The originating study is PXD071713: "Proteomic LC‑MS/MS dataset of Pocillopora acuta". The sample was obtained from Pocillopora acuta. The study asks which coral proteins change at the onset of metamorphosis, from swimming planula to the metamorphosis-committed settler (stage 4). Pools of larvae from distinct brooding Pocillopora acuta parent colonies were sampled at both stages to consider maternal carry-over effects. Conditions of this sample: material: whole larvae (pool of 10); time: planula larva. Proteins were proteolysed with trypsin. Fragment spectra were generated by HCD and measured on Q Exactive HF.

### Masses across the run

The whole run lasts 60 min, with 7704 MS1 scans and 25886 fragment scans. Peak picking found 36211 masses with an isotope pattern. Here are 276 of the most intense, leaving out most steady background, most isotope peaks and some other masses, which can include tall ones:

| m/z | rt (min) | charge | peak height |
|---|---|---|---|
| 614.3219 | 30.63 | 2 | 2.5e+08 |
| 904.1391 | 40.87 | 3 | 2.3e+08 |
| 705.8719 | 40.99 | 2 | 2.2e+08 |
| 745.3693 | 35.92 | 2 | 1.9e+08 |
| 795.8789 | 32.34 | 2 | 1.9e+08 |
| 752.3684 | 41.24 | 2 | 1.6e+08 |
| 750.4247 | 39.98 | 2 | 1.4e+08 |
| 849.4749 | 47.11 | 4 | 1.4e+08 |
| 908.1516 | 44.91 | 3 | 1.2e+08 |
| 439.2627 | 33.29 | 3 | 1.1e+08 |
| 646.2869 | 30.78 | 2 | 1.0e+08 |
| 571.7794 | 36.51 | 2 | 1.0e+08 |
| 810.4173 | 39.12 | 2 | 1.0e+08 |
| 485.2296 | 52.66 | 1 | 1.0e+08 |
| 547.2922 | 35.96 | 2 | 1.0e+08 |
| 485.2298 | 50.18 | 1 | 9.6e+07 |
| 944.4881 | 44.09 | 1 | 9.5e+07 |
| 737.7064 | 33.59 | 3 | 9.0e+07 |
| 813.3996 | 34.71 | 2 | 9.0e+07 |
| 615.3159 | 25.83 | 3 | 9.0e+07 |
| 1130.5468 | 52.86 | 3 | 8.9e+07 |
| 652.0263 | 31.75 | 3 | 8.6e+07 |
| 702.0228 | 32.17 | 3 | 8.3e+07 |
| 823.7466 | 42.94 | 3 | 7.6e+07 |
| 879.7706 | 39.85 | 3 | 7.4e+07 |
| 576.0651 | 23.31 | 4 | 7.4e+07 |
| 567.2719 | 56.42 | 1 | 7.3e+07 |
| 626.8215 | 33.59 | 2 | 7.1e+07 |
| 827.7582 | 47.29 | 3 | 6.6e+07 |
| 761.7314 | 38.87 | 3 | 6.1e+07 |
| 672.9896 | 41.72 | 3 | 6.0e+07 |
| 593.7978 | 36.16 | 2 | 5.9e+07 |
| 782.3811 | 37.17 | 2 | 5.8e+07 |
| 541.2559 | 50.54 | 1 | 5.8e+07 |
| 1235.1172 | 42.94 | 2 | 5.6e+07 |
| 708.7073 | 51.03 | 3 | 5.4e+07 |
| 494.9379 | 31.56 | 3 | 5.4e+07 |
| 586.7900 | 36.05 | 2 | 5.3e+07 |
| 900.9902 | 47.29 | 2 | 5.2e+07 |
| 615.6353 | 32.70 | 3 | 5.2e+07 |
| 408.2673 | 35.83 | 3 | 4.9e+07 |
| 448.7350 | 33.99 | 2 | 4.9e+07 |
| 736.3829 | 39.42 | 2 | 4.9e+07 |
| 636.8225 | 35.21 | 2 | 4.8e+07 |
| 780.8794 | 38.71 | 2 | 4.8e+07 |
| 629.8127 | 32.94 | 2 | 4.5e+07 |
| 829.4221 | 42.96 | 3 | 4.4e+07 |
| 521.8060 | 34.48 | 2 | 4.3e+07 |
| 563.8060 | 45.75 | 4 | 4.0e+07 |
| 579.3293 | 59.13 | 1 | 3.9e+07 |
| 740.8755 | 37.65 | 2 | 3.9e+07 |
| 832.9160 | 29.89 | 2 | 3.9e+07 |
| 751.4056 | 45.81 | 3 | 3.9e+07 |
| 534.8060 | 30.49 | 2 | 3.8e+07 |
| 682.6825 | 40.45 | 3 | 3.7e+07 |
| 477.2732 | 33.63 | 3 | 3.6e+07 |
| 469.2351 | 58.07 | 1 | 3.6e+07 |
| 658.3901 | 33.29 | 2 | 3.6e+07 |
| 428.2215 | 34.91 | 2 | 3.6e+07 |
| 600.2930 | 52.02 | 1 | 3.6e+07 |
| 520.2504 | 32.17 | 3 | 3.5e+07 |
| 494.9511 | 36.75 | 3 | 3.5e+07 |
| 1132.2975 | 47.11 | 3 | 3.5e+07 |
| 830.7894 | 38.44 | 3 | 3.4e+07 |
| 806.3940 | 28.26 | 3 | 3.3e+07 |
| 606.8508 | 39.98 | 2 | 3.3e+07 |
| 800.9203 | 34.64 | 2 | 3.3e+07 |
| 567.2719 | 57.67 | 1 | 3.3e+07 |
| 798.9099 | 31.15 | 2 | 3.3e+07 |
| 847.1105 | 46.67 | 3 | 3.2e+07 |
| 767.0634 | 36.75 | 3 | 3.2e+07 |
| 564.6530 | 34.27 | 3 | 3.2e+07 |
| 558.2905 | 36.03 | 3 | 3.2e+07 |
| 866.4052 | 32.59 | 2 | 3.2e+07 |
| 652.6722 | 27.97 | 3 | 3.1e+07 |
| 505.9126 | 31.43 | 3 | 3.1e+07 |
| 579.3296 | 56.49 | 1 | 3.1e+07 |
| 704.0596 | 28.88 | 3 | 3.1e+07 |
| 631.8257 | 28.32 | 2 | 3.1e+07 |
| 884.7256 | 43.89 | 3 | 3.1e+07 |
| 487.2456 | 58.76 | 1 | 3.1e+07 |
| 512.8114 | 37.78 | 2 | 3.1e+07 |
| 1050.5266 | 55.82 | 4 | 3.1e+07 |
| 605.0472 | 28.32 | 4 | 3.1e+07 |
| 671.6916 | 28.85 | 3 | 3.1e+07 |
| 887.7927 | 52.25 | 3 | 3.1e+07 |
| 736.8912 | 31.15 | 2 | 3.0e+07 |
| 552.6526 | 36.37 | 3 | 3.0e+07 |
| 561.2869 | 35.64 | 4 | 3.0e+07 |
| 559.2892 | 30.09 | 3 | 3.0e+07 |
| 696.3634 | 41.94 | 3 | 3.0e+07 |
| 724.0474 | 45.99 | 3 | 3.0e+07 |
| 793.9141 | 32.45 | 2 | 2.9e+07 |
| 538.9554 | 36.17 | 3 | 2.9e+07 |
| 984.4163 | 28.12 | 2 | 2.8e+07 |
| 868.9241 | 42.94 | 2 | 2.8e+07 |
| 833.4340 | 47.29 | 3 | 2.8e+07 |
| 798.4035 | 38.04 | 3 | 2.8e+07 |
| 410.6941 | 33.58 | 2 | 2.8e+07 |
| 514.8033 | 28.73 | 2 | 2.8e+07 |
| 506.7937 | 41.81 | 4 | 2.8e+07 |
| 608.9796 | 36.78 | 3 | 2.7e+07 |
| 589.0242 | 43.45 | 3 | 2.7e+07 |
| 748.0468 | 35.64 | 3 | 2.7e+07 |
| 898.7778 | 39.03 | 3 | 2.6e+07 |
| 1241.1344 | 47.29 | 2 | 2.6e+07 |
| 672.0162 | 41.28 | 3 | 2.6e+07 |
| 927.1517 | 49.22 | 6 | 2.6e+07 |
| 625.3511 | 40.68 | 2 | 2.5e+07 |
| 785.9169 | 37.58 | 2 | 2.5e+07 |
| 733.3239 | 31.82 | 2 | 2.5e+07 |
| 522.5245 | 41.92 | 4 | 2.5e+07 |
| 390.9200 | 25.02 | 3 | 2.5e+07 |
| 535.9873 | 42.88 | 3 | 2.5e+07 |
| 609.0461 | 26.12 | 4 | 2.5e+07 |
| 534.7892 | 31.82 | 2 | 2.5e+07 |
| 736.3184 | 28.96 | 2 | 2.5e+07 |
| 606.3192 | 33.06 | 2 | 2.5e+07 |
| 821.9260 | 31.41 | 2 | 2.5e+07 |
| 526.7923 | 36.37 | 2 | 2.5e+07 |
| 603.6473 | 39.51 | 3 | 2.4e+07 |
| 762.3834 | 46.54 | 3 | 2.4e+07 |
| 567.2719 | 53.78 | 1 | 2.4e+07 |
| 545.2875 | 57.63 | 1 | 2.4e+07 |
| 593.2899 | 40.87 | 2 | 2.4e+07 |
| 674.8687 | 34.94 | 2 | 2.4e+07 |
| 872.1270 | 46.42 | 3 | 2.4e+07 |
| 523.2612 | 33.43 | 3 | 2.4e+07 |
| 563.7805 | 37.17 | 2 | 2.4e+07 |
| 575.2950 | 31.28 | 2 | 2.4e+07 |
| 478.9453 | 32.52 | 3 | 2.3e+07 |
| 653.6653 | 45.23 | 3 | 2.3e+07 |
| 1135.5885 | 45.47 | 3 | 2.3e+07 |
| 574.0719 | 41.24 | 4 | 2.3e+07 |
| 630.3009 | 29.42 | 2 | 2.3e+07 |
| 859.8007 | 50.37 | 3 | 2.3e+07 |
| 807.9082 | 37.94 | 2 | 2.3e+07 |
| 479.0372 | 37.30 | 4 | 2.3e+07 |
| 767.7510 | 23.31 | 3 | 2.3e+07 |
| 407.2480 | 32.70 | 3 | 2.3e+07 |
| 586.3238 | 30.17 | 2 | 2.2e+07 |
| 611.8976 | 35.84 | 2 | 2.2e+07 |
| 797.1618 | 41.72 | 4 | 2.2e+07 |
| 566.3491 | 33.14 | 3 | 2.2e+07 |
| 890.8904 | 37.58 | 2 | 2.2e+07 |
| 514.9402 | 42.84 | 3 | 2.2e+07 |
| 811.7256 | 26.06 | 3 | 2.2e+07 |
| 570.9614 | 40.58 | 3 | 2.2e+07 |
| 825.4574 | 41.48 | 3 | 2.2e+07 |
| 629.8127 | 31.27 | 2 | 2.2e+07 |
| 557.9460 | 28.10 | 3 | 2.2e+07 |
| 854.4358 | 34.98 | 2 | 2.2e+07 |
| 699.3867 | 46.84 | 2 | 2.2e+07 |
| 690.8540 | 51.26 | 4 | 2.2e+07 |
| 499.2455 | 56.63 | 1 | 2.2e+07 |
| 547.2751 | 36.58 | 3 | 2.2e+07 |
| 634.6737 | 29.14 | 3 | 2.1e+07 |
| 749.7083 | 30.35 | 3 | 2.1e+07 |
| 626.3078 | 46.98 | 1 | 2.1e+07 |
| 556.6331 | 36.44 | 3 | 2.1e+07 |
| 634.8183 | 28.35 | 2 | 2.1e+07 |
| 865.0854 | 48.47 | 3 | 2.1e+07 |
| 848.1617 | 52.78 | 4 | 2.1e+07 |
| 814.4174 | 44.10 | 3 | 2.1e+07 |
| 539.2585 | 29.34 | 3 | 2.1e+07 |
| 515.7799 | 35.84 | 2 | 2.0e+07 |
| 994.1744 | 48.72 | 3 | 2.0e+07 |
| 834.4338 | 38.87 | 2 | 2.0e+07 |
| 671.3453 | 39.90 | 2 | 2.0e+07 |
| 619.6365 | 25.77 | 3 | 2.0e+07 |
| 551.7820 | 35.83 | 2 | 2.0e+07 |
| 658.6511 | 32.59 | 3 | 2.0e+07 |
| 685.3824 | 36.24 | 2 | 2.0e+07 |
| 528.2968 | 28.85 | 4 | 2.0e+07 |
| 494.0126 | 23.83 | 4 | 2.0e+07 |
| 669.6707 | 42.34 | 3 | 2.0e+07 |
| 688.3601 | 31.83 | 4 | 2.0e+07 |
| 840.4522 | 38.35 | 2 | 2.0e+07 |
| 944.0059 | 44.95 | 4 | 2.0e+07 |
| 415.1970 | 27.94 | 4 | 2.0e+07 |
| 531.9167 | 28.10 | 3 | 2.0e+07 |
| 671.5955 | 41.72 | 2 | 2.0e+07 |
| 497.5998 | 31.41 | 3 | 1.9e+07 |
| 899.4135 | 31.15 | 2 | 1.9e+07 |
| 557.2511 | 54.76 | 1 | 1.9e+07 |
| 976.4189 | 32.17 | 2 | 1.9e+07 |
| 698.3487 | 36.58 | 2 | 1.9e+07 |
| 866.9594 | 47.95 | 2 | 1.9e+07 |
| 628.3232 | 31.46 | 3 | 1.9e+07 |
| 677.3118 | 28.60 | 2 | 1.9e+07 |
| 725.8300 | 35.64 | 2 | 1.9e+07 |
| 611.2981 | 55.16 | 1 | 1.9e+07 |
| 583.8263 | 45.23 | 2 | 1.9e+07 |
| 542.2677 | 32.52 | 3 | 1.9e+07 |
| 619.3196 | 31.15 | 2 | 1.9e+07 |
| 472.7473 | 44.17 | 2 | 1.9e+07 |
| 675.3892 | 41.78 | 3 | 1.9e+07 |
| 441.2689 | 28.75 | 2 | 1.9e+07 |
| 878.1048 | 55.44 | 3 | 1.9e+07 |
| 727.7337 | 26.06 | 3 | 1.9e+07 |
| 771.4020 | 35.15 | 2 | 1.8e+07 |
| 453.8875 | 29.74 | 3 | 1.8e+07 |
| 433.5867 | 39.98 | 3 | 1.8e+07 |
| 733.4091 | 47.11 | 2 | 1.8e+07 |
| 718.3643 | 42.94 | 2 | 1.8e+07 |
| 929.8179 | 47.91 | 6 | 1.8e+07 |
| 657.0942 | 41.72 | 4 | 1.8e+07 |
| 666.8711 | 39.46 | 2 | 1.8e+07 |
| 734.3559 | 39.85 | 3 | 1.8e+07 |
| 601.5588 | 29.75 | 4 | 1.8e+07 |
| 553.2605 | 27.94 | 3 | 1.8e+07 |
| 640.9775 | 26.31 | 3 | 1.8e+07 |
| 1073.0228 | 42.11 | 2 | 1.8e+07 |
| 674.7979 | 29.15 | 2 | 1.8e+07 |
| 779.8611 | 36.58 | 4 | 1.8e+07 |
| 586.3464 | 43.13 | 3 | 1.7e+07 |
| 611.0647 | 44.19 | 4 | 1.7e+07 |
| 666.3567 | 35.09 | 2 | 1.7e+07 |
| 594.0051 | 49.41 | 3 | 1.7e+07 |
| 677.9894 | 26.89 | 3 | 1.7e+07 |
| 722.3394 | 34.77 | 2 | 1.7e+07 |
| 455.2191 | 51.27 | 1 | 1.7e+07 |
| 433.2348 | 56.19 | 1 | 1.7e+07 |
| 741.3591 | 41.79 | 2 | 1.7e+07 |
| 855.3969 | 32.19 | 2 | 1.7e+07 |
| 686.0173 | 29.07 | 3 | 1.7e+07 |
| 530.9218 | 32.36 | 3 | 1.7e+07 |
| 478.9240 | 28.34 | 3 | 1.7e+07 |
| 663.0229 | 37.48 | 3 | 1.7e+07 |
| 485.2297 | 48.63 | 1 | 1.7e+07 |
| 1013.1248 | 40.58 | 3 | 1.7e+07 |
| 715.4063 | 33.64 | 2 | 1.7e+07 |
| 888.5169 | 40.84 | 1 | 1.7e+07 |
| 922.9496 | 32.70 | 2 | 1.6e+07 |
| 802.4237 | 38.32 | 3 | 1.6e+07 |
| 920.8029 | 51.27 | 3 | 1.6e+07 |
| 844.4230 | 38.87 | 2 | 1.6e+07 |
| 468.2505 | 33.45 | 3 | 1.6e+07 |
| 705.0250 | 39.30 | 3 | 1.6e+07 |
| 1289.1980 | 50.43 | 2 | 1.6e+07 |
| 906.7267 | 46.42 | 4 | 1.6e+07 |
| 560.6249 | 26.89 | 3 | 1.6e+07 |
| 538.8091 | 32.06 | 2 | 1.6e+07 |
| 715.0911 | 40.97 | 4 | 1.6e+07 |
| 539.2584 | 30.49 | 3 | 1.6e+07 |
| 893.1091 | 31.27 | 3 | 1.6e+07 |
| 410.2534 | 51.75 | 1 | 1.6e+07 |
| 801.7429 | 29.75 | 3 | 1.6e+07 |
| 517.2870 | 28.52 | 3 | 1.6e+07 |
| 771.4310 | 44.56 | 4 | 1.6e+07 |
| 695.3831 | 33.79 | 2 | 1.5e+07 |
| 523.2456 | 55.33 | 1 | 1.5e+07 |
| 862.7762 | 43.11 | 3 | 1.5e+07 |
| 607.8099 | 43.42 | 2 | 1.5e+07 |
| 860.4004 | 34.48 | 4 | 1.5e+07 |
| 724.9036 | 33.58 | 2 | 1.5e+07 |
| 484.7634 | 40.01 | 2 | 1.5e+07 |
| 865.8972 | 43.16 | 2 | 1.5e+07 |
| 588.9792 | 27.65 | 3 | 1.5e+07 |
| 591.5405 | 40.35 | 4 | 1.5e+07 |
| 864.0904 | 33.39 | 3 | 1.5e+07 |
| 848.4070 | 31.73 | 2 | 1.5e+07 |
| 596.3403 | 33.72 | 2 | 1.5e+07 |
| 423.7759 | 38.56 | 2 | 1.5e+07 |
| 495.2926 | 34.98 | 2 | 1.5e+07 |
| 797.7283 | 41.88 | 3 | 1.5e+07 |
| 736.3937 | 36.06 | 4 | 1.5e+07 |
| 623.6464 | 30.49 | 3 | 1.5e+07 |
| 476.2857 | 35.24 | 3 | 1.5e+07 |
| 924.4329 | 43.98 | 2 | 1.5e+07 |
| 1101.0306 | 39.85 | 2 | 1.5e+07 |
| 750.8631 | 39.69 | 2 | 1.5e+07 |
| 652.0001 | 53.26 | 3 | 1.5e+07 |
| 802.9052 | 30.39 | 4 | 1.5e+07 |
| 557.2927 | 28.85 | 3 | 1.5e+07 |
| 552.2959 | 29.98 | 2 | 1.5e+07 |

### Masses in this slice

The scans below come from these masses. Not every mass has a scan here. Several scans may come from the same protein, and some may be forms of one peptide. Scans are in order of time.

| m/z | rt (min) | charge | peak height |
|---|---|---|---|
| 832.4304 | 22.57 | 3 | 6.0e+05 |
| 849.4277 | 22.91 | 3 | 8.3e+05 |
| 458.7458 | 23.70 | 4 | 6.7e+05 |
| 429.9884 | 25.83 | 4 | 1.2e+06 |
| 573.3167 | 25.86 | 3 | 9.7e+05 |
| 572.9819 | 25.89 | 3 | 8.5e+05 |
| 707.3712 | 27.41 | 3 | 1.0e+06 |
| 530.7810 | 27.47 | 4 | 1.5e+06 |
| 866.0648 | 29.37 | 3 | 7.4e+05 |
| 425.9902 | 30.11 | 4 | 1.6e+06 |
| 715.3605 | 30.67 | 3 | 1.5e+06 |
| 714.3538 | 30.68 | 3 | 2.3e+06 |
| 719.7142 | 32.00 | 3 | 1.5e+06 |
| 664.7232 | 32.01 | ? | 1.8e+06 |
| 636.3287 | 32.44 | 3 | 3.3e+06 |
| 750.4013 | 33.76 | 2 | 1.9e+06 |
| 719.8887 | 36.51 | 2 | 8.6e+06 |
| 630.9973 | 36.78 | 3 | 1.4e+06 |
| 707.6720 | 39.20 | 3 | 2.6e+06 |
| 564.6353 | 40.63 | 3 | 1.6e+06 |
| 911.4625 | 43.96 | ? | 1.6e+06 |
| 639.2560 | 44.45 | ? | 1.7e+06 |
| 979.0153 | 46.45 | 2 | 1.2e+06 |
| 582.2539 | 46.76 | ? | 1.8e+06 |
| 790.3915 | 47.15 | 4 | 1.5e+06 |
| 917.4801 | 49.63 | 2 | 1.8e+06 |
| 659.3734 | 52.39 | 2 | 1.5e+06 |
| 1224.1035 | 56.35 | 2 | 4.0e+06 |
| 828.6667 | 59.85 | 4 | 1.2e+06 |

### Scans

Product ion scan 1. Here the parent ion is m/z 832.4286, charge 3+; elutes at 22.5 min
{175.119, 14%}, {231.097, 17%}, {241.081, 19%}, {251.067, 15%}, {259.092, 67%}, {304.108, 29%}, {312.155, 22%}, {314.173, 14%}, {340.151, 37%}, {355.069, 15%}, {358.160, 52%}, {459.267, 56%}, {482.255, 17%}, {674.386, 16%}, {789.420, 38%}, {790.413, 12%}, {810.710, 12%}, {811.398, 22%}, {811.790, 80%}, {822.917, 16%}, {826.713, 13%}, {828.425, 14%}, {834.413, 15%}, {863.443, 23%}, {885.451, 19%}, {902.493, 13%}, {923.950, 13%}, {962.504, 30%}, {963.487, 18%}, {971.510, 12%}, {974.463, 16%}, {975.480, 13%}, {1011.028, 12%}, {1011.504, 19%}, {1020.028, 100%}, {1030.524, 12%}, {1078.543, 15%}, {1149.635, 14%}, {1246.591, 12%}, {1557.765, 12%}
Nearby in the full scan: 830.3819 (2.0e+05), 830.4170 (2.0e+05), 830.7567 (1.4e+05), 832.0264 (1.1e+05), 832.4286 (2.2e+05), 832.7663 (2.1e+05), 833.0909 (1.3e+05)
Explained peaks: 314.17 is y3; 482.26 is y5; 1078.54 is y11; 885.45 is y17²⁺; 971.51 is y19²⁺; 1020.03 is y20²⁺; 789.42 is y23³⁺; 259.09 is b2; 358.16 is b3; 828.43 is y16-NH3²⁺; 962.50 is y19-H2O²⁺; 1011.03 is y20-H2O²⁺; 1011.50 is y20-NH3²⁺; 241.08 is b2-H2O; 340.15 is b3-H2O; 231.10 is a2
Assignment: EEVVPATPISEHKGGKPEQPAPTP
Reliability: 90%

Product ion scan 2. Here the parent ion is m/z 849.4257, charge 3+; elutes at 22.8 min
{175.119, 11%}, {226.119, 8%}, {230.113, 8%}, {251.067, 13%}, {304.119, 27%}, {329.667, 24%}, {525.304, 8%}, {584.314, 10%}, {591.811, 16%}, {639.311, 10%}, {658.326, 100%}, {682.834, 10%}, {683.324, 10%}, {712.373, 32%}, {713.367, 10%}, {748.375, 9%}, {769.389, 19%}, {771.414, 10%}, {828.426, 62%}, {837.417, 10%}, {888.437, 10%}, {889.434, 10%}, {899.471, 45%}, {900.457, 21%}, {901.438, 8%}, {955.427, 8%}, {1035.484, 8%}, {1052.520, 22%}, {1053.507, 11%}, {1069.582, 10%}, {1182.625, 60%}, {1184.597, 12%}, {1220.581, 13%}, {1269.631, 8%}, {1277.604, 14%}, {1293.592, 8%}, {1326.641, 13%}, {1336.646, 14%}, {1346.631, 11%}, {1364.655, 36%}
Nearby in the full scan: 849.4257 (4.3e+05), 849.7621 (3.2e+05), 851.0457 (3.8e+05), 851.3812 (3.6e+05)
Explained peaks: 175.12 is y1; 658.33 is y6; 329.67 is y6²⁺; 771.41 is y7; 828.43 is y8; 899.47 is y9; 1069.58 is y11; 1182.63 is y12; 591.81 is y12²⁺; 1269.63 is y13; 889.43 is y19²⁺; 584.31 is b6; 712.37 is b7; 769.39 is b8; 1052.52 is b11; 1220.58 is b13; 1277.60 is b14; 639.31 is b14²⁺; 1364.66 is b15; 682.83 is b15²⁺; 888.44 is b20²⁺; 1035.48 is b11-NH3; 1346.63 is b15-H2O; 230.11 is a3; 226.12 is int(GPA); 525.30 is int(P[Oxidation]GLAGL)
Assignment: AGERGLQGP[Oxidation]P[Oxidation]GPAGSP[Oxidation]GLAGLP[Oxidation]GQQGR
Reliability: 70%

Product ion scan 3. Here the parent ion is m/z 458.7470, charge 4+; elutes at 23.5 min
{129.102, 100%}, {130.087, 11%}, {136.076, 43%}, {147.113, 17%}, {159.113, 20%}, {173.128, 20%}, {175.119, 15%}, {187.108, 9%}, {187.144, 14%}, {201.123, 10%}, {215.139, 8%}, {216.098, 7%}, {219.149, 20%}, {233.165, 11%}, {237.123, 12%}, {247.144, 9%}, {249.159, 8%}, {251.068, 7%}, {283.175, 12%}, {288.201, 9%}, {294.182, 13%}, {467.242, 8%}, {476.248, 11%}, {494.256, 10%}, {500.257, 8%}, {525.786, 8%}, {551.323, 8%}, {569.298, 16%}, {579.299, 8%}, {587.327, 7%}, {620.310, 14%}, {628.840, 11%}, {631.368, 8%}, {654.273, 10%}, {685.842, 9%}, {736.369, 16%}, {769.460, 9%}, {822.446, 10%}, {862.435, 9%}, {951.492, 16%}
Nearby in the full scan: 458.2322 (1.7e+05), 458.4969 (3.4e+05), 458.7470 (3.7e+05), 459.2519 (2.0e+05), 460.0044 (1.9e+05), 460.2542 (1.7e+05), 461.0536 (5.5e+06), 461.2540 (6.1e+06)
Explained peaks: 175.12 is y1; 288.20 is y2; 822.45 is y6; 951.49 is y7; 476.25 is y7²⁺; 525.79 is y8²⁺; 569.30 is y9²⁺; 467.24 is y7-H2O²⁺; 136.08 is immonium Y
Assignment: HKLDVTSVEDYQKLR isolated at M+1
Reliability: 90%
Runners-up: VFITNVASHGGKPNDFK isolated at M+1, probability 5%

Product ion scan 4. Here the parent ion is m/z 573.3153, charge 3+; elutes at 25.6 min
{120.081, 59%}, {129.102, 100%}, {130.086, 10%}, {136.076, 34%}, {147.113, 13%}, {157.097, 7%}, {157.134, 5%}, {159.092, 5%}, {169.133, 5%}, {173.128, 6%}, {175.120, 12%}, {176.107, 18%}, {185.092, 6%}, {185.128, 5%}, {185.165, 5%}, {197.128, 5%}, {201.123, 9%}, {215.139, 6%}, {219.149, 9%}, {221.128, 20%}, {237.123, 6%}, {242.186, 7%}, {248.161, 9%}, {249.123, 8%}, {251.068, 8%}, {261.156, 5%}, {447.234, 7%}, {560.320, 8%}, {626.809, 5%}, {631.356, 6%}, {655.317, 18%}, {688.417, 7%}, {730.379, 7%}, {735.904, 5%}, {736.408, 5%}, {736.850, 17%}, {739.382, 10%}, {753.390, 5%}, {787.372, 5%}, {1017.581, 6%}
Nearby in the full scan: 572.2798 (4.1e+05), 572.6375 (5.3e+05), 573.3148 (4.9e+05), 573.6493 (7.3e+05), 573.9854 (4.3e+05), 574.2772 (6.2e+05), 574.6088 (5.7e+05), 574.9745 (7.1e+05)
Explained peaks: 147.11 is y1; 730.38 is y6; 735.90 is y13²⁺; 129.10 is y1-H2O; 130.09 is y1-NH3; 219.15 is a2; 120.08 is immonium F; 736.41 is y13²⁺ M+1
Assignment: VFDEAIKIAM[Oxidation]PNKPK isolated at M+1
Reliability: 45%
Runners-up: ISQLREEDFINLLK, probability 10%

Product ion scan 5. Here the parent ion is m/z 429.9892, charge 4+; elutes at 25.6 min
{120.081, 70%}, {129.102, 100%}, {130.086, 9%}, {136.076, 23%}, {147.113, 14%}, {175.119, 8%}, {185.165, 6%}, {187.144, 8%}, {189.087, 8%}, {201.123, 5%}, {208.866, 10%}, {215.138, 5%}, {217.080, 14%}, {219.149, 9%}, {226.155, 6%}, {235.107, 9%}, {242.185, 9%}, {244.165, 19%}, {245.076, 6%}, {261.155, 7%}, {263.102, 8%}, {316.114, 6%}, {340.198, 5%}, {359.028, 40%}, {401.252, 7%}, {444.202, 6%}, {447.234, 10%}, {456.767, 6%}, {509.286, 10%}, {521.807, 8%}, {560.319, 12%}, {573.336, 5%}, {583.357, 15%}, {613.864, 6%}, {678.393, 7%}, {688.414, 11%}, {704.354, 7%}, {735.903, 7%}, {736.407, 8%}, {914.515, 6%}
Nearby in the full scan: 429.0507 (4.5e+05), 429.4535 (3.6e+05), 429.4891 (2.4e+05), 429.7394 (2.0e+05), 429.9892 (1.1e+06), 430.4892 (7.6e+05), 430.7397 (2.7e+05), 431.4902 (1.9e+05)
Explained peaks: 147.11 is y1; 244.17 is y2; 583.36 is y5; 914.52 is y8; 521.81 is y9²⁺; 613.86 is y11²⁺; 678.39 is y12²⁺; 735.90 is y13²⁺; 129.10 is y1-H2O; 130.09 is y1-NH3; 226.16 is y2-H2O; 219.15 is a2; 316.11 is int(DEA); 340.20 is int(PNK); 120.08 is immonium F; 736.41 is y13²⁺ M+1
Assignment: VFDEAIKIAM[Oxidation]PNKPK
Reliability: 99%

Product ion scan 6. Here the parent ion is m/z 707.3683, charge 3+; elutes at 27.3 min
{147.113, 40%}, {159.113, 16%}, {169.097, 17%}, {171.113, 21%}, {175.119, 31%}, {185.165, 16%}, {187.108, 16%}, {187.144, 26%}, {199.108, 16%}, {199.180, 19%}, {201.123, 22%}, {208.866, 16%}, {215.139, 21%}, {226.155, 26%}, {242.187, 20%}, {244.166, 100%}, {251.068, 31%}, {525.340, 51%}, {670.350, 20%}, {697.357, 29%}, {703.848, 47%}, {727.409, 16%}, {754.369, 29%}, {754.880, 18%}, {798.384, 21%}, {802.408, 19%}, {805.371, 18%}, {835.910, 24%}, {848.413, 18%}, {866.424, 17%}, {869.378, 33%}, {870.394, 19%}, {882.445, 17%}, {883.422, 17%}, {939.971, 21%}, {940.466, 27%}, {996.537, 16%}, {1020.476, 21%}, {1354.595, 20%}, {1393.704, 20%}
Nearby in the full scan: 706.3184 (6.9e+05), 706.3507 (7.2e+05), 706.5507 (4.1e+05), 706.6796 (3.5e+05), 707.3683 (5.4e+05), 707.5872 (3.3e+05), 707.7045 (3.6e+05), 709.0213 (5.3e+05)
Explained peaks: 147.11 is y1; 244.17 is y2; 525.34 is y5; 996.54 is y9; 1393.70 is y12; 697.36 is y12²⁺; 939.97 is y16²⁺; 242.19 is b2; 727.41 is b6; 798.38 is b13²⁺; 882.45 is b15²⁺; 226.16 is y2-H2O; 802.41 is y14-NH3²⁺; 866.42 is y15-H2O²⁺; 940.47 is y16²⁺ M+1
Assignment: IKEEQVPHYNIEDPALPK
Reliability: 90%

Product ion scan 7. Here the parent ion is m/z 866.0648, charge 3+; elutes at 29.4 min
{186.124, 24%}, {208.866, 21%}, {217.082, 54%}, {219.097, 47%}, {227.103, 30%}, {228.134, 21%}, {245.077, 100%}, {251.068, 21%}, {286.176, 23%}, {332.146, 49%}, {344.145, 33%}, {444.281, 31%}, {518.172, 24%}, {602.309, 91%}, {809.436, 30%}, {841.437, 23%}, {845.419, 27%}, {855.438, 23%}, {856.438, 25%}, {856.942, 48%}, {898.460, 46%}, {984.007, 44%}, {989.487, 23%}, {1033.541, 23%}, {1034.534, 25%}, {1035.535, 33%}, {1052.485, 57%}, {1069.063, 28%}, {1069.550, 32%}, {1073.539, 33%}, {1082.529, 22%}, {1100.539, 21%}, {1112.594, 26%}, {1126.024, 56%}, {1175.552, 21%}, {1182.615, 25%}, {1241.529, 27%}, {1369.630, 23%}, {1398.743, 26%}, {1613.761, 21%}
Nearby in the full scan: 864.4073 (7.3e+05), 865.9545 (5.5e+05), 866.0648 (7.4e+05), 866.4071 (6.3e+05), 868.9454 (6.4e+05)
Explained peaks: 1241.53 is y10; 1369.63 is y11; 1052.49 is y18²⁺; 1126.02 is y19²⁺; 1175.55 is y20²⁺; 245.08 is b2; 344.15 is b3; 217.08 is a2
Assignment: DEVFYN[Deamidated]NVGSVKNSYSIEEEDR isolated at M+2
Reliability: 30%
Runners-up: DEVFYNN[Deamidated]VGSVKNSYSIEEEDR isolated at M+2, probability 25%

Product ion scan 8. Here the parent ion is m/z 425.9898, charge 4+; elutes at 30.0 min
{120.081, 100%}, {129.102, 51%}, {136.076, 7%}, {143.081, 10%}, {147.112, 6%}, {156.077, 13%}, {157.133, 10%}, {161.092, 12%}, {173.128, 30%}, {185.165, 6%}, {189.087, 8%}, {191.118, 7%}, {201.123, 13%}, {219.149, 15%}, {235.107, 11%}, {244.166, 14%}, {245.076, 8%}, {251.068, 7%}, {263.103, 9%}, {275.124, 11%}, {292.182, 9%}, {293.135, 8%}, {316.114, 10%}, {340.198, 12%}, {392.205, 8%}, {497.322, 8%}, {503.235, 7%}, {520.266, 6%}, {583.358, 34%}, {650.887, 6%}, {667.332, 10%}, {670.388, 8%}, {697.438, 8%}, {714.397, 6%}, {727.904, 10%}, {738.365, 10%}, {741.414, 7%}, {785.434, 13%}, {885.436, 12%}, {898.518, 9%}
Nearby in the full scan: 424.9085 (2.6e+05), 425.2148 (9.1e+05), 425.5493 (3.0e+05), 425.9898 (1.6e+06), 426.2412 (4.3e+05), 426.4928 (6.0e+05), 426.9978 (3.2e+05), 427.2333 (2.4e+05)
Compared with scan 5, this peptide measures about 16.00 Da lighter. Shared peaks include that scan's y1, y2 and y5. Shifted by that mass, divided by the ion's charge: that scan's y8 to 898.52, y12²⁺ to 670.39, y13²⁺ to 727.90.
Explained peaks: 147.11 is y1; 244.17 is y2; 583.36 is y5; 292.18 is y5²⁺; 714.40 is y6; 785.43 is y7; 898.52 is y8; 670.39 is y12²⁺; 727.90 is y13²⁺; 129.10 is y1-H2O; 219.15 is a2; 235.11 is int(FD-CO); 245.08 is int(DE); 263.10 is int(FD); 316.11 is int(DEA); 340.20 is int(PNK); 120.08 is immonium F
Assignment: VFDEAIKIAMPNKPK
Reliability: 99%

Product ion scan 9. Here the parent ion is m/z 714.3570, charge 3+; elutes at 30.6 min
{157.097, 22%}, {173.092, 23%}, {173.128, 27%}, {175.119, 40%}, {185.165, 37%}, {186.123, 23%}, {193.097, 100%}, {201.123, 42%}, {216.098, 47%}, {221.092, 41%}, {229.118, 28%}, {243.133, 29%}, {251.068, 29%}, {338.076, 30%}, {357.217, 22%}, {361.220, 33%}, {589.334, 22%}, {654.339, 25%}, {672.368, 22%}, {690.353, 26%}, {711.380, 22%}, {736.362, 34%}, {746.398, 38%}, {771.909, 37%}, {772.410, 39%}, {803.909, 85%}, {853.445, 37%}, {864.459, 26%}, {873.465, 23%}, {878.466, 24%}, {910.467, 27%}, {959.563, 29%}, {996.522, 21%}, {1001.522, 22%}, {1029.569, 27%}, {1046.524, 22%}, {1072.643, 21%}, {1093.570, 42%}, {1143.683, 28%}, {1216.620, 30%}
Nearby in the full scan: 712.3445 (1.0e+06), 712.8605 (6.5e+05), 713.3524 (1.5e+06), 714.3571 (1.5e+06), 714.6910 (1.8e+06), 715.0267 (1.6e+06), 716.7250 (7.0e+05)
Explained peaks: 175.12 is y1; 361.22 is y3; 589.33 is y5; 736.36 is y6; 864.46 is y7; 1093.57 is y9; 654.34 is y11²⁺; 746.40 is y13²⁺; 803.91 is y14²⁺; 853.45 is y15²⁺; 910.47 is y16²⁺; 221.09 is b2; 672.37 is y6-CH4SO; 1029.57 is y9-CH4SO; 771.91 is y14-CH4SO²⁺; 878.47 is y16-CH4SO²⁺; 193.10 is a2; 173.13 is int(VT-CO); 201.12 is int(VT); 216.10 is int(TN); 229.12 is int(LD); 772.41 is y14-CH4SO²⁺ M+1
Assignment: GYTNVDALDVTQKM[Oxidation]LDVSR
Reliability: 99%

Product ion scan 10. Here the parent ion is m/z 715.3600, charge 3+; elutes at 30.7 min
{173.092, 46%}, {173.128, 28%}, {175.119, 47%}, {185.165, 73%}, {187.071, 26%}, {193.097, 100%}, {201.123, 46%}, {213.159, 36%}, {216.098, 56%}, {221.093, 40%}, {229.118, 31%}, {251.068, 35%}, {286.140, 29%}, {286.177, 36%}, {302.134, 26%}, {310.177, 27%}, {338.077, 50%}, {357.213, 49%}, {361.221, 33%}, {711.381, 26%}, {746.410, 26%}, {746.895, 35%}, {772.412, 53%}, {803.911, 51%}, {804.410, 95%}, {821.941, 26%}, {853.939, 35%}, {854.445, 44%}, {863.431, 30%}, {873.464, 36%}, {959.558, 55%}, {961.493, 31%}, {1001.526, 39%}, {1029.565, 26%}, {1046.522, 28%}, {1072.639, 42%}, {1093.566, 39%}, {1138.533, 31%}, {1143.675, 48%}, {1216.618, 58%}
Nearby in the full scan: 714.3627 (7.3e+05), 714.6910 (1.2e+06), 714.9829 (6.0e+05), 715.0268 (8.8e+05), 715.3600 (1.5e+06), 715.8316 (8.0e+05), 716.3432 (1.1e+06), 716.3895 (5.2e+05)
Explained peaks: 175.12 is y1; 361.22 is y3; 1093.57 is y9; 803.91 is y14²⁺; 221.09 is b2; 1029.57 is y9-CH4SO; 193.10 is a2; 286.14 is int(VDA); 302.13 is int(DVS); 804.41 is y14²⁺ M+1
Assignment: GYTNVDALDVTQKM[Oxidation]LDVSR isolated at M+3
Reliability: 85%

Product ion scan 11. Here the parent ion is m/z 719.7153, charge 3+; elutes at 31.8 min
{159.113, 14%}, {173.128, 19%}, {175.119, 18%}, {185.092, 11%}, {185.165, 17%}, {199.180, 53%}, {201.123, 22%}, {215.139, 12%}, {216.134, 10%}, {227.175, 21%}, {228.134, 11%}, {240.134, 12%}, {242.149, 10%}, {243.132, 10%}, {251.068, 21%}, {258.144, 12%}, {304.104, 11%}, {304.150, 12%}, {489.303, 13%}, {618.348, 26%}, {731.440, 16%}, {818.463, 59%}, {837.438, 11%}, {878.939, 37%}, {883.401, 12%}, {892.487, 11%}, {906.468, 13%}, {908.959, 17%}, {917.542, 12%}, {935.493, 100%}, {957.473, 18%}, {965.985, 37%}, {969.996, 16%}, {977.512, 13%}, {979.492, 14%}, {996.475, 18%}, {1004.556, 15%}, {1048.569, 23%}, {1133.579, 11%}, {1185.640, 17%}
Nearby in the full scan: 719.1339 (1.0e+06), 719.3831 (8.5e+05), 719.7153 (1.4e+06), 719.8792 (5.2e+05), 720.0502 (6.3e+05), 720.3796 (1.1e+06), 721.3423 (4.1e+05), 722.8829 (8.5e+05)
Explained peaks: 175.12 is y1; 935.49 is y8; 1048.57 is y9; 1185.64 is y10; 908.96 is y17²⁺; 965.99 is y18²⁺; 227.18 is b2; 957.47 is y18-NH3²⁺; 199.18 is a2
Assignment: ILNGSSTGLEHLPYTAVTQR
Reliability: 90%

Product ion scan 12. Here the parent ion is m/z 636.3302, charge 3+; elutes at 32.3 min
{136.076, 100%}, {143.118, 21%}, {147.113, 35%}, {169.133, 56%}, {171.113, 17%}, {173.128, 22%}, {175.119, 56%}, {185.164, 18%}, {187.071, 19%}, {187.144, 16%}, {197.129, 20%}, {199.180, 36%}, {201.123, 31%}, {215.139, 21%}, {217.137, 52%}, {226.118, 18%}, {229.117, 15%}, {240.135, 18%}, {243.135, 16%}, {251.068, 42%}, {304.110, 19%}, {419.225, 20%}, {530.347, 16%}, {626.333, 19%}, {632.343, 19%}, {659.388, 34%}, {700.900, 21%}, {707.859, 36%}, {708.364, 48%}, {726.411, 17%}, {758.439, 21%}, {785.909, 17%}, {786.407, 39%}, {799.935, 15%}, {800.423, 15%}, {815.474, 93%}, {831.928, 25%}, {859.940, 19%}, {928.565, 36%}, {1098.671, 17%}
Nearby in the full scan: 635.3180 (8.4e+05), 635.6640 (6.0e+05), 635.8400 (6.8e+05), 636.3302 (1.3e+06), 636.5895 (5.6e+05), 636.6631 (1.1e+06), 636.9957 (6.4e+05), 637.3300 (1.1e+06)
Explained peaks: 175.12 is y1; 530.35 is y4; 659.39 is y5; 758.44 is y6; 815.47 is y7; 928.57 is y8; 1098.67 is y10; 700.90 is y14²⁺; 831.93 is y16²⁺; 799.94 is y16-CH4SO²⁺; 217.14 is a2
Assignment: IMDM[Oxidation]GSGTGLLGVELNKR
Reliability: 95%

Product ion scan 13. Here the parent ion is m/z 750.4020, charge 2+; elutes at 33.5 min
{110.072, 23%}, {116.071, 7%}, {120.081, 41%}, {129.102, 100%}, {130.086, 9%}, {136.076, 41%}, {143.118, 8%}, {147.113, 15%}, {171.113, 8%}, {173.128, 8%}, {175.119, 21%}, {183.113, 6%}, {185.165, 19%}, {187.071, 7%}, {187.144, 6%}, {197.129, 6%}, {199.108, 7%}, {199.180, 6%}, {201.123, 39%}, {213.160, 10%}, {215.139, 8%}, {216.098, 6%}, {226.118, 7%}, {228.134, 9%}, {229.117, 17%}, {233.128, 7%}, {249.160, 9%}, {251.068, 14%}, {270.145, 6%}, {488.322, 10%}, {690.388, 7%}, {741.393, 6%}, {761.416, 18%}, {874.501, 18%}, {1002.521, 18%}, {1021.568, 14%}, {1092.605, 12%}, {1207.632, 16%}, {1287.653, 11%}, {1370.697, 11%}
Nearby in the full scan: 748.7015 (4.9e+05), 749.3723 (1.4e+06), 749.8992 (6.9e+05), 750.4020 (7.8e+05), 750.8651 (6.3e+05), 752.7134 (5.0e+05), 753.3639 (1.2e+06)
Explained peaks: 175.12 is y1; 488.32 is y4; 761.42 is y7; 874.50 is y8; 1021.57 is y9; 1092.61 is y10; 1207.63 is y11; 1370.70 is y12; 741.39 is precursor-NH3²⁺; 120.08 is immonium F; 136.08 is immonium Y
Assignment: KYDAFLASDSLIR isolated at M+1
Reliability: 90%

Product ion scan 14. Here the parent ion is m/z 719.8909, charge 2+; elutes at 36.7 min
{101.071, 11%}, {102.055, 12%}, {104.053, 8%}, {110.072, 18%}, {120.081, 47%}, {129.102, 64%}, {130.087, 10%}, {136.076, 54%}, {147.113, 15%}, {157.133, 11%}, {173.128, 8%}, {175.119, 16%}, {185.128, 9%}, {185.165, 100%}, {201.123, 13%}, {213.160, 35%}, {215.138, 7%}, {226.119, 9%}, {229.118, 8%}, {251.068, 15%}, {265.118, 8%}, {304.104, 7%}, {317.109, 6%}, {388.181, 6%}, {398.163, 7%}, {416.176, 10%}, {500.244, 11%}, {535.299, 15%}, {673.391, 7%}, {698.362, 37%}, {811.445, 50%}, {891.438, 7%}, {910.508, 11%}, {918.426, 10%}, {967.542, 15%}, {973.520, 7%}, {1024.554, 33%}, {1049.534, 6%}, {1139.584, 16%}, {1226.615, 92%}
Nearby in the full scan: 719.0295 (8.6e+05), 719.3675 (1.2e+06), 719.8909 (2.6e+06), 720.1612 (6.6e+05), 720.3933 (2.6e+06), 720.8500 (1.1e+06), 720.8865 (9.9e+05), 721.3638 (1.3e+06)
Explained peaks: 175.12 is y1; 535.30 is y4; 698.36 is y5; 811.45 is y6; 910.51 is y7; 967.54 is y8; 1024.55 is y9; 1139.58 is y10; 1226.62 is y11; 213.16 is b2; 185.17 is a2; 173.13 is int(IS-CO); 201.12 is int(IS); 317.11 is int(SDGG); 120.08 is immonium F; 136.08 is immonium Y
Assignment: VISDGGVIYFNVR
Reliability: 99%

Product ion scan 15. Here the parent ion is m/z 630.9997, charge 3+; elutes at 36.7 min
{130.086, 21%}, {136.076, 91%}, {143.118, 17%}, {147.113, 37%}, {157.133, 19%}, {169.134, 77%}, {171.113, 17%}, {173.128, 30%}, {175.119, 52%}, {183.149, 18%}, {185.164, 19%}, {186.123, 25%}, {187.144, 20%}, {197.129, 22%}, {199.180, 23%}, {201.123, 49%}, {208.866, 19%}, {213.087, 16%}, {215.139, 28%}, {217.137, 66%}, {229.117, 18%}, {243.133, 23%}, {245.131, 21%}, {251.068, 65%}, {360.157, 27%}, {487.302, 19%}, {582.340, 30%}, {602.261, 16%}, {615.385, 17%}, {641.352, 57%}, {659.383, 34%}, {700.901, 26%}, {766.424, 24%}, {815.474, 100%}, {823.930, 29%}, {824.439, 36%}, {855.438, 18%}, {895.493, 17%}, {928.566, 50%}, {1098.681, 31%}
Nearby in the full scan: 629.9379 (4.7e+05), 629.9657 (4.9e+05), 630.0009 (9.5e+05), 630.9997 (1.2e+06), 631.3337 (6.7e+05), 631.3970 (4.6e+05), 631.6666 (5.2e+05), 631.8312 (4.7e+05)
Compared with scan 12, this peptide measures about 15.99 Da lighter. Shared peaks include that scan's y1, y5, y7, y8, y10 and y14²⁺. Moved by the same mass, divided by the ion's charge: scan 12's y16²⁺ to 823.93.
Explained peaks: 175.12 is y1; 659.38 is y5; 815.47 is y7; 928.57 is y8; 1098.68 is y10; 700.90 is y14²⁺; 766.42 is y15²⁺; 823.93 is y16²⁺; 245.13 is b2; 360.16 is b3; 217.14 is a2; 824.44 is y16²⁺ M+1
Assignment: IMDMGSGTGLLGVELNKR
Reliability: 90%

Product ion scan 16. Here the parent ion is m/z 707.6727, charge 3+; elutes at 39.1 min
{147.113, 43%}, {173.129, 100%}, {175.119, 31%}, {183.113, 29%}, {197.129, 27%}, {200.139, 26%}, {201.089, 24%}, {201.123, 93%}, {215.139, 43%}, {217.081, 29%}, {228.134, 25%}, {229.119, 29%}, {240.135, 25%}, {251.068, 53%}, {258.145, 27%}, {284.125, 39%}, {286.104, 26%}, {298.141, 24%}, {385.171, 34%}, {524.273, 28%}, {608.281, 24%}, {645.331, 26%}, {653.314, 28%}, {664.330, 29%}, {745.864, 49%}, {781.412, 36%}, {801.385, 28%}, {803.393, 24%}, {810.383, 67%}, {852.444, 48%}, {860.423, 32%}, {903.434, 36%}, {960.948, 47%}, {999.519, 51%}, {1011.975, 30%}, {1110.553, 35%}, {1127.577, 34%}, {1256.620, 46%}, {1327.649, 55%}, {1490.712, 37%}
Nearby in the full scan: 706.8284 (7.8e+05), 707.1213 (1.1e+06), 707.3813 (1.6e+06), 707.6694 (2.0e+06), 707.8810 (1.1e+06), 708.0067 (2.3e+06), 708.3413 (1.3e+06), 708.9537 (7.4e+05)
Explained peaks: 147.11 is y1; 524.27 is y4; 653.31 is y5; 781.41 is y6; 852.44 is y7; 999.52 is y8; 1127.58 is y9; 1256.62 is y10; 1327.65 is y11; 664.33 is y11²⁺; 1490.71 is y12; 745.86 is y12²⁺; 810.38 is y13²⁺; 903.43 is y15²⁺; 960.95 is y16²⁺; 201.12 is b2; 258.15 is y2-H2O; 1110.55 is y9-NH3; 801.39 is y13-H2O²⁺; 183.11 is b2-H2O; 298.14 is b3-H2O; 385.17 is b4-H2O; 173.13 is a2; 200.14 is int(AK); 201.09 is int(AE); 217.08 is int(TD); 229.12 is int(VE)
Assignment: VTDSVEYAEQFAKETFEK
Reliability: 99%

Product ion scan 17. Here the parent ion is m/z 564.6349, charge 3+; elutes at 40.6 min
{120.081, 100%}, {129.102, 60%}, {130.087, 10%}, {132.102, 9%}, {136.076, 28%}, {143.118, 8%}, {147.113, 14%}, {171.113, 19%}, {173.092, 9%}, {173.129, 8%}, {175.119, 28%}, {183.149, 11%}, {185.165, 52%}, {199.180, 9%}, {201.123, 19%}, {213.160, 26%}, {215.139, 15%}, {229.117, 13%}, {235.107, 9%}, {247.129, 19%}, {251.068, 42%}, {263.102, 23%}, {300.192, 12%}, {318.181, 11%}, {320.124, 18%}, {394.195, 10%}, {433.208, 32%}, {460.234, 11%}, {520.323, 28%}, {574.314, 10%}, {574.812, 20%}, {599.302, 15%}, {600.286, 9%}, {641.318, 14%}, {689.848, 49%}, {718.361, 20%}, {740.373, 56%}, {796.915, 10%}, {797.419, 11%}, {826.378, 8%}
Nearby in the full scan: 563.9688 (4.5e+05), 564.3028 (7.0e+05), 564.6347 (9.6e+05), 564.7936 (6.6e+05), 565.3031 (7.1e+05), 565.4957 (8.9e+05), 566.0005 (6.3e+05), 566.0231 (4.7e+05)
Explained peaks: 175.12 is y1; 826.38 is y6; 641.32 is y9²⁺; 689.85 is y10²⁺; 460.23 is y10³⁺; 740.37 is y11²⁺; 796.92 is y12²⁺; 213.16 is b2; 185.17 is a2; 215.14 is int(IT); 120.08 is immonium F; 136.08 is immonium Y; 797.42 is y12²⁺ M+1
Assignment: VITPWRLPEFYDR
Reliability: 99%

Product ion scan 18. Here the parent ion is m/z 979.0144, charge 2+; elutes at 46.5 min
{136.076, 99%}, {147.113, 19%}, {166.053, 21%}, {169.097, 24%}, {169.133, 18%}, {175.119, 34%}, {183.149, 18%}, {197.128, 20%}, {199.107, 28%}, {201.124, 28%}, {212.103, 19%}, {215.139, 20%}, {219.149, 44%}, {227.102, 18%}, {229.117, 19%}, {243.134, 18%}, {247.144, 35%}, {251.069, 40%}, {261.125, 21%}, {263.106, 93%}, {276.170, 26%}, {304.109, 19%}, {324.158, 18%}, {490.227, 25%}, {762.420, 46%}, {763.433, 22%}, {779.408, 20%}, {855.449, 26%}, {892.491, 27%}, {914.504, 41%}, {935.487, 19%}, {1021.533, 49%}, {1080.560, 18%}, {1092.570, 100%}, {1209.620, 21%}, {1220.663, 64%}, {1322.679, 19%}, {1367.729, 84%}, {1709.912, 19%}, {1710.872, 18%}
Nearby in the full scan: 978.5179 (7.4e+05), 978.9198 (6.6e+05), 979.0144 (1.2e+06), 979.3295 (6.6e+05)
Explained peaks: 175.12 is y1; 276.17 is y2; 779.41 is y6; 892.49 is y7; 1021.53 is y8; 1092.57 is y9; 1220.66 is y10; 1367.73 is y11; 762.42 is y13²⁺; 1709.91 is y15; 855.45 is y15²⁺; 247.14 is b2; 490.23 is b5; 935.49 is b9; 219.15 is a2; 197.13 is int(LT-H2O); 215.14 is int(LT); 243.13 is int(EL)
Assignment: FVADGVFKAELNEFLTR isolated at M+1
Reliability: 99%

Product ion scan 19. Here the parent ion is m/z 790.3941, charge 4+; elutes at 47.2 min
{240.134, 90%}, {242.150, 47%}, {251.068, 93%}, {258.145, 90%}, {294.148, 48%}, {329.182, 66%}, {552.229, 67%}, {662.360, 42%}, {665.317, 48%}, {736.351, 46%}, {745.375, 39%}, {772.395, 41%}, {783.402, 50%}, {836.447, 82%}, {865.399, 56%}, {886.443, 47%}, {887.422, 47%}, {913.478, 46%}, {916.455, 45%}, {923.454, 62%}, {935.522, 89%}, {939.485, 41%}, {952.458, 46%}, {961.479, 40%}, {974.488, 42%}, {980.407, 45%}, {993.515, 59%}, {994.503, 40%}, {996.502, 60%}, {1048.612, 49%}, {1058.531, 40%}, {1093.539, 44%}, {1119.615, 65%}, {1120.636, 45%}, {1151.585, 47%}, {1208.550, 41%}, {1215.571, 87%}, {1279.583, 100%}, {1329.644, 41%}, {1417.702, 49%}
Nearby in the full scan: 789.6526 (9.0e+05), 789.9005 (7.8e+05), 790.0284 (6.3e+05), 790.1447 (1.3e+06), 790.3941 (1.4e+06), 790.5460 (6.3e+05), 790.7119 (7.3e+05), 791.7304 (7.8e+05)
Explained peaks: 294.15 is y2; 552.23 is y4; 665.32 is y5; 736.35 is y6; 865.40 is y7; 980.41 is y8; 1208.55 is y10; 1279.58 is y11; 1215.57 is y20²⁺; 1329.64 is y22²⁺; 258.15 is b3; 939.49 is b16²⁺; 240.13 is b3-H2O; 329.18 is int(SLQ)
Assignment: GISLQLDQWETLKN[Deamidated]HIADIDEAIEEM[Oxidation]K isolated at M+2
Reliability: 40%
Runners-up: GISLQLDQ[Deamidated]WETLKNHIADIDEAIEEM[Oxidation]K isolated at M+2, probability 20%; GISLQLDQWETLKNHIADIDEAIEEM[Oxidation]K isolated at M+3, probability 20%; GISLQ[Deamidated]LDQWETLKNHIADIDEAIEEM[Oxidation]K isolated at M+2, probability 10%

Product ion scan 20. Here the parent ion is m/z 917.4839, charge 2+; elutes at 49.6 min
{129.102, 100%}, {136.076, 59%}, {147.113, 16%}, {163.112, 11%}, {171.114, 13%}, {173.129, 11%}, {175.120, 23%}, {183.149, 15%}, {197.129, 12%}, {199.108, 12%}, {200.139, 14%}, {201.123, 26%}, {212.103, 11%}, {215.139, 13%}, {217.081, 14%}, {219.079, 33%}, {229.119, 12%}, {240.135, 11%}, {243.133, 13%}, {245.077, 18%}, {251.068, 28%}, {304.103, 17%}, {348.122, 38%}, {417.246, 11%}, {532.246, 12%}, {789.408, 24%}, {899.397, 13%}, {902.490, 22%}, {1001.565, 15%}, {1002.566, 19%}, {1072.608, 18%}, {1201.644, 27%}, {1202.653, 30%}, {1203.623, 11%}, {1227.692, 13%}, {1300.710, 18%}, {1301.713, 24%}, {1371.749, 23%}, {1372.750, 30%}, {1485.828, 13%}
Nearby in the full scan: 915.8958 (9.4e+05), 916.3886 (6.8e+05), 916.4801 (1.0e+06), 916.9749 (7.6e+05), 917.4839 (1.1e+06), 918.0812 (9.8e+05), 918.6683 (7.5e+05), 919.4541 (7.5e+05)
Explained peaks: 175.12 is y1; 417.25 is y3; 789.41 is y7; 902.49 is y8; 1001.57 is y9; 1072.61 is y10; 1201.64 is y11; 1300.71 is y12; 1371.75 is y13; 219.08 is b2; 348.12 is b3; 532.25 is b5; 1002.57 is y9 M+1; 1202.65 is y11 M+1; 1301.71 is y12 M+1; 1372.75 is y13 M+1
Assignment: M[Oxidation]AEIAVEAVLSVADLER isolated at M+2
Reliability: 99%

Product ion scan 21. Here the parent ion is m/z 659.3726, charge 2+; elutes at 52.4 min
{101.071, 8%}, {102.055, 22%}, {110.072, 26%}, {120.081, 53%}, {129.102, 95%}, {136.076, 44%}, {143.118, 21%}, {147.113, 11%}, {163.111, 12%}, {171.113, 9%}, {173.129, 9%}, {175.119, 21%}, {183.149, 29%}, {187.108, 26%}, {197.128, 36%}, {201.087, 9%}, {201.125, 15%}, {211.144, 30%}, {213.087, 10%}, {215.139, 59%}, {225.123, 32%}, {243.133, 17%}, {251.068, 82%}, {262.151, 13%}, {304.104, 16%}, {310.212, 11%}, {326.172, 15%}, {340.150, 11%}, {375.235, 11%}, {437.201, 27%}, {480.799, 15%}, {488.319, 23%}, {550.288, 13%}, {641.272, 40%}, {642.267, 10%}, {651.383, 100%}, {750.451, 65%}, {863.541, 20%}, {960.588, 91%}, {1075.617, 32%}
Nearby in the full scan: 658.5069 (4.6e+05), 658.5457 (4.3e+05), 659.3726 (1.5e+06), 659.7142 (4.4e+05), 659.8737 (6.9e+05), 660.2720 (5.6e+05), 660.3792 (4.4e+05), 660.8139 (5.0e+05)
Explained peaks: 175.12 is y1; 262.15 is y2; 375.24 is y3; 488.32 is y4; 651.38 is y5; 750.45 is y6; 863.54 is y7; 960.59 is y8; 480.80 is y8²⁺; 1075.62 is y9; 243.13 is b2; 225.12 is b2-H2O; 340.15 is b3-H2O; 437.20 is b4-H2O; 550.29 is b5-H2O; 102.06 is a1; 215.14 is a2; 173.13 is int(LS-CO); 183.15 is int(PL-CO); 201.13 is int(LS); 211.14 is int(PL); 213.09 is int(DP); 310.21 is int(PLV); 326.17 is int(LDP); 136.08 is immonium Y
Assignment: ELDPLVYLLSR
Reliability: 99%

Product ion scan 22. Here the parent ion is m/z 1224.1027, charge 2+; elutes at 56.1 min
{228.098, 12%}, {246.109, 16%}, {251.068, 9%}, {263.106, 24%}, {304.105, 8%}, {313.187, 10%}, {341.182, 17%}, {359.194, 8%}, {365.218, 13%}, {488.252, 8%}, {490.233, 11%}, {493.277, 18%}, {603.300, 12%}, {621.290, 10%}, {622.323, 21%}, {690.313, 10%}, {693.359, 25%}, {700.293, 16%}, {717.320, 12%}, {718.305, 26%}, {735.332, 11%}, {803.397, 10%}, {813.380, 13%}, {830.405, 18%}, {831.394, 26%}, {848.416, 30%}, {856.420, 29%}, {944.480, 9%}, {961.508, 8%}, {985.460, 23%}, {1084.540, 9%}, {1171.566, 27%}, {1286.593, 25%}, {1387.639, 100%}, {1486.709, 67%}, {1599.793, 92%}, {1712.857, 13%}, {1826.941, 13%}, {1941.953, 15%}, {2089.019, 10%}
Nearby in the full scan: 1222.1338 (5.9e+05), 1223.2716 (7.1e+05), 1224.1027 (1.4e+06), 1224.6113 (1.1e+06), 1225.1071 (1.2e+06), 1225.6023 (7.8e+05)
Explained peaks: 365.22 is y3; 493.28 is y4; 622.32 is y5; 693.36 is y6; 856.42 is y7; 985.46 is y8; 1084.54 is y9; 1171.57 is y10; 1286.59 is y11; 1387.64 is y12; 1486.71 is y13; 1599.79 is y14; 1941.95 is y17; 2089.02 is y18; 246.11 is b3; 359.19 is b4; 621.29 is b6; 735.33 is b7; 848.42 is b8; 961.51 is b9; 228.10 is b3-H2O; 341.18 is b4-H2O; 488.25 is b5-H2O; 717.32 is b7-H2O; 718.31 is b7-NH3; 830.41 is b8-H2O; 831.39 is b8-NH3; 944.48 is b9-NH3; 263.11 is int(FD); 490.23 is int(IFDN)
Assignment: SGTIFDNILVTDSVEYAEQFAK
Reliability: 99%

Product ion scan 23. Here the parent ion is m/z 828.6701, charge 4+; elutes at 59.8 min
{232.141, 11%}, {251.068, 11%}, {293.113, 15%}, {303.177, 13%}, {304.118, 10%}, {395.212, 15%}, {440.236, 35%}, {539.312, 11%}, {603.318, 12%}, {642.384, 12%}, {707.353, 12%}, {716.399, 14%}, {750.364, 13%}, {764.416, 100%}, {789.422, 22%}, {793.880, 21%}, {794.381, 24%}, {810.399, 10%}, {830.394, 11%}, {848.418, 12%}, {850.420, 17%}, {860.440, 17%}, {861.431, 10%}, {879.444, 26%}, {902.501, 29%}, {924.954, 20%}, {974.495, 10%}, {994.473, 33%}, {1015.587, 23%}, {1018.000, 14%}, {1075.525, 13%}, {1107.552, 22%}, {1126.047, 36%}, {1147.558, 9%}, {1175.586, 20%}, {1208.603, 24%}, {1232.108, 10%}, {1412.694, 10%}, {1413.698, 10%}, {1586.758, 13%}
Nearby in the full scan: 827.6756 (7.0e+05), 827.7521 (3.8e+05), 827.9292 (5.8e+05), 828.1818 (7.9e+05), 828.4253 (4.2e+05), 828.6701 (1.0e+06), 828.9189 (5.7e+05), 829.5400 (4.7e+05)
Explained peaks: 860.44 is y14²⁺; 924.95 is y15²⁺; 974.50 is y16²⁺; 1018.00 is y17²⁺; 1075.53 is y18²⁺; 1126.05 is y19²⁺; 1175.59 is y20²⁺; 1232.11 is y21²⁺; 848.42 is b8; 830.39 is b8-H2O; 304.12 is int(TDS)
Assignment: SGTIFDNILVTDSVEYAEQFAKETFEKTK isolated at M+1
Reliability: 90%

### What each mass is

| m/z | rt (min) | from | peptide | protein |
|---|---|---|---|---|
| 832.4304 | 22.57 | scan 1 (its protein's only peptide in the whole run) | EEVVPATPISEHKGGKPEQPAPTP | 40S ribosomal protein S3 (A0A3M6T859) (rests on one peptide) |
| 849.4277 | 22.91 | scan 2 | AGERGLQGP[Oxidation]P[Oxidation]GPAGSP[Oxidation]GLAGLP[Oxidation]GQQGR (uncertain) | Fibrillar collagen NC1 domain-containing protein (A0AAU9WZE1), if the peptide is right |
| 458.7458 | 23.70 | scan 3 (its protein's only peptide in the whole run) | HKLDVTSVEDYQKLR isolated at M+1 | T-complex protein 1 subunit epsilon (A0A3M6TK98) (rests on one peptide) |
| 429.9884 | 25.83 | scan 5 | VFDEAIKIAM[Oxidation]PNKPK | Methyltransferase domain-containing protein (A0AAU9XJ00) |
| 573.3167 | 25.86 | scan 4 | VFDEAIKIAM[Oxidation]PNKPK isolated at M+1 (only a guess) | Methyltransferase domain-containing protein (A0AAU9XJ00), if the peptide is right |
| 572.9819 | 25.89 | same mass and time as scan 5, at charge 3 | VFDEAIKIAM[Oxidation]PNKPK | Methyltransferase domain-containing protein (A0AAU9XJ00) |
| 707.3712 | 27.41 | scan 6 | IKEEQVPHYNIEDPALPK | Methyltransferase domain-containing protein (A0AAU9XJ00) |
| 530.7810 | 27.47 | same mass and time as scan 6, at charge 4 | IKEEQVPHYNIEDPALPK | Methyltransferase domain-containing protein (A0AAU9XJ00) |
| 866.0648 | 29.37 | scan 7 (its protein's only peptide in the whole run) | DEVFYN[Deamidated]NVGSVKNSYSIEEEDR isolated at M+2 (only a guess) | Uncharacterized protein (A0A3M6V1H0), if the peptide is right (rests on one peptide) |
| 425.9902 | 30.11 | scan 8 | VFDEAIKIAMPNKPK | Methyltransferase domain-containing protein (A0AAU9XJ00) |
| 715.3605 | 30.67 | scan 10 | GYTNVDALDVTQKM[Oxidation]LDVSR isolated at M+3 | Methyltransferase domain-containing protein (A0AAU9XJ00) |
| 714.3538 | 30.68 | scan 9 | GYTNVDALDVTQKM[Oxidation]LDVSR | Methyltransferase domain-containing protein (A0AAU9XJ00) |
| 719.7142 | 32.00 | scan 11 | ILNGSSTGLEHLPYTAVTQR | Tektin (A0A3M6TVP2) |
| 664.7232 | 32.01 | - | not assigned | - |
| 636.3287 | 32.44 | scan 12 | IMDM[Oxidation]GSGTGLLGVELNKR | Methyltransferase domain-containing protein (A0AAU9XJ00) |
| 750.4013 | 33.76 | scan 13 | KYDAFLASDSLIR isolated at M+1 | Ribosomal protein (A0A3M6TQB2) |
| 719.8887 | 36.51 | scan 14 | VISDGGVIYFNVR | Methyltransferase domain-containing protein (A0AAU9XJ00) |
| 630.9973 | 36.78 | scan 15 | IMDMGSGTGLLGVELNKR | Methyltransferase domain-containing protein (A0AAU9XJ00) |
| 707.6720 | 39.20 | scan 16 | VTDSVEYAEQFAKETFEK | Calreticulin (A0A3M6TB88) |
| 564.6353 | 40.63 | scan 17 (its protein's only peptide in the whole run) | VITPWRLPEFYDR | Argininosuccinate synthase (A0AAU9VL00) (rests on one peptide) |
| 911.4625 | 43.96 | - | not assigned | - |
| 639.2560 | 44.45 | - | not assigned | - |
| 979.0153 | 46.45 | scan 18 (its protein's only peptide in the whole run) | FVADGVFKAELNEFLTR isolated at M+1 | 40S ribosomal protein S3 (A0A3M6T859) (rests on one peptide) |
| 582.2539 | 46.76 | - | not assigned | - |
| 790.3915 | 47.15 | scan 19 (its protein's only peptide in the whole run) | GISLQLDQWETLKN[Deamidated]HIADIDEAIEEM[Oxidation]K isolated at M+2 (uncertain) | Transcriptional coactivator p15 (PC4) C-terminal domain-containing protein (A0A3M6T5T5) (rests on one peptide) |
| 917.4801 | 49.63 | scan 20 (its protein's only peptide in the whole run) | M[Oxidation]AEIAVEAVLSVADLER isolated at M+2 | T-complex protein 1 subunit epsilon (A0A3M6TK98) (rests on one peptide) |
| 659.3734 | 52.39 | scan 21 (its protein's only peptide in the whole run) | ELDPLVYLLSR | Gamma-tubulin complex component (A0A3M6TQJ9) (rests on one peptide) |
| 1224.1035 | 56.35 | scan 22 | SGTIFDNILVTDSVEYAEQFAK | Calreticulin (A0A3M6TB88) |
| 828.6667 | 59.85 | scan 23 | SGTIFDNILVTDSVEYAEQFAKETFEKTK isolated at M+1 | Calreticulin (A0A3M6TB88) |

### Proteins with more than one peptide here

- Scans 1 and 18: 2 peptides of 40S ribosomal protein S3 (pdam_00012840, A0A3M6T859, Pocillopora damicornis). These scans cover residues 21-37 and 225-248 of its 286 residues.
- Scans 3 and 20: 2 peptides of T-complex protein 1 subunit epsilon (pdam_00005559, A0A3M6TK98, Pocillopora damicornis). These scans cover residues 191-207 and 270-284 of its 545 residues.
- Scans 5, 6, 8, 9, 10, 12, 14 and 15: 5 peptides of Methyltransferase domain-containing protein (PMEA_00023385, A0AAU9XJ00, Pocillopora meandrina). These scans cover residues 60-74, 79-115, 168-180 and 203-220 of its 237 residues. Scan 4 may belong here too.
- Scans 16, 22 and 23: 3 peptides of Calreticulin (pdam_00005910, A0A3M6TB88, Pocillopora damicornis). These scans cover residues 325-353 of its 439 residues.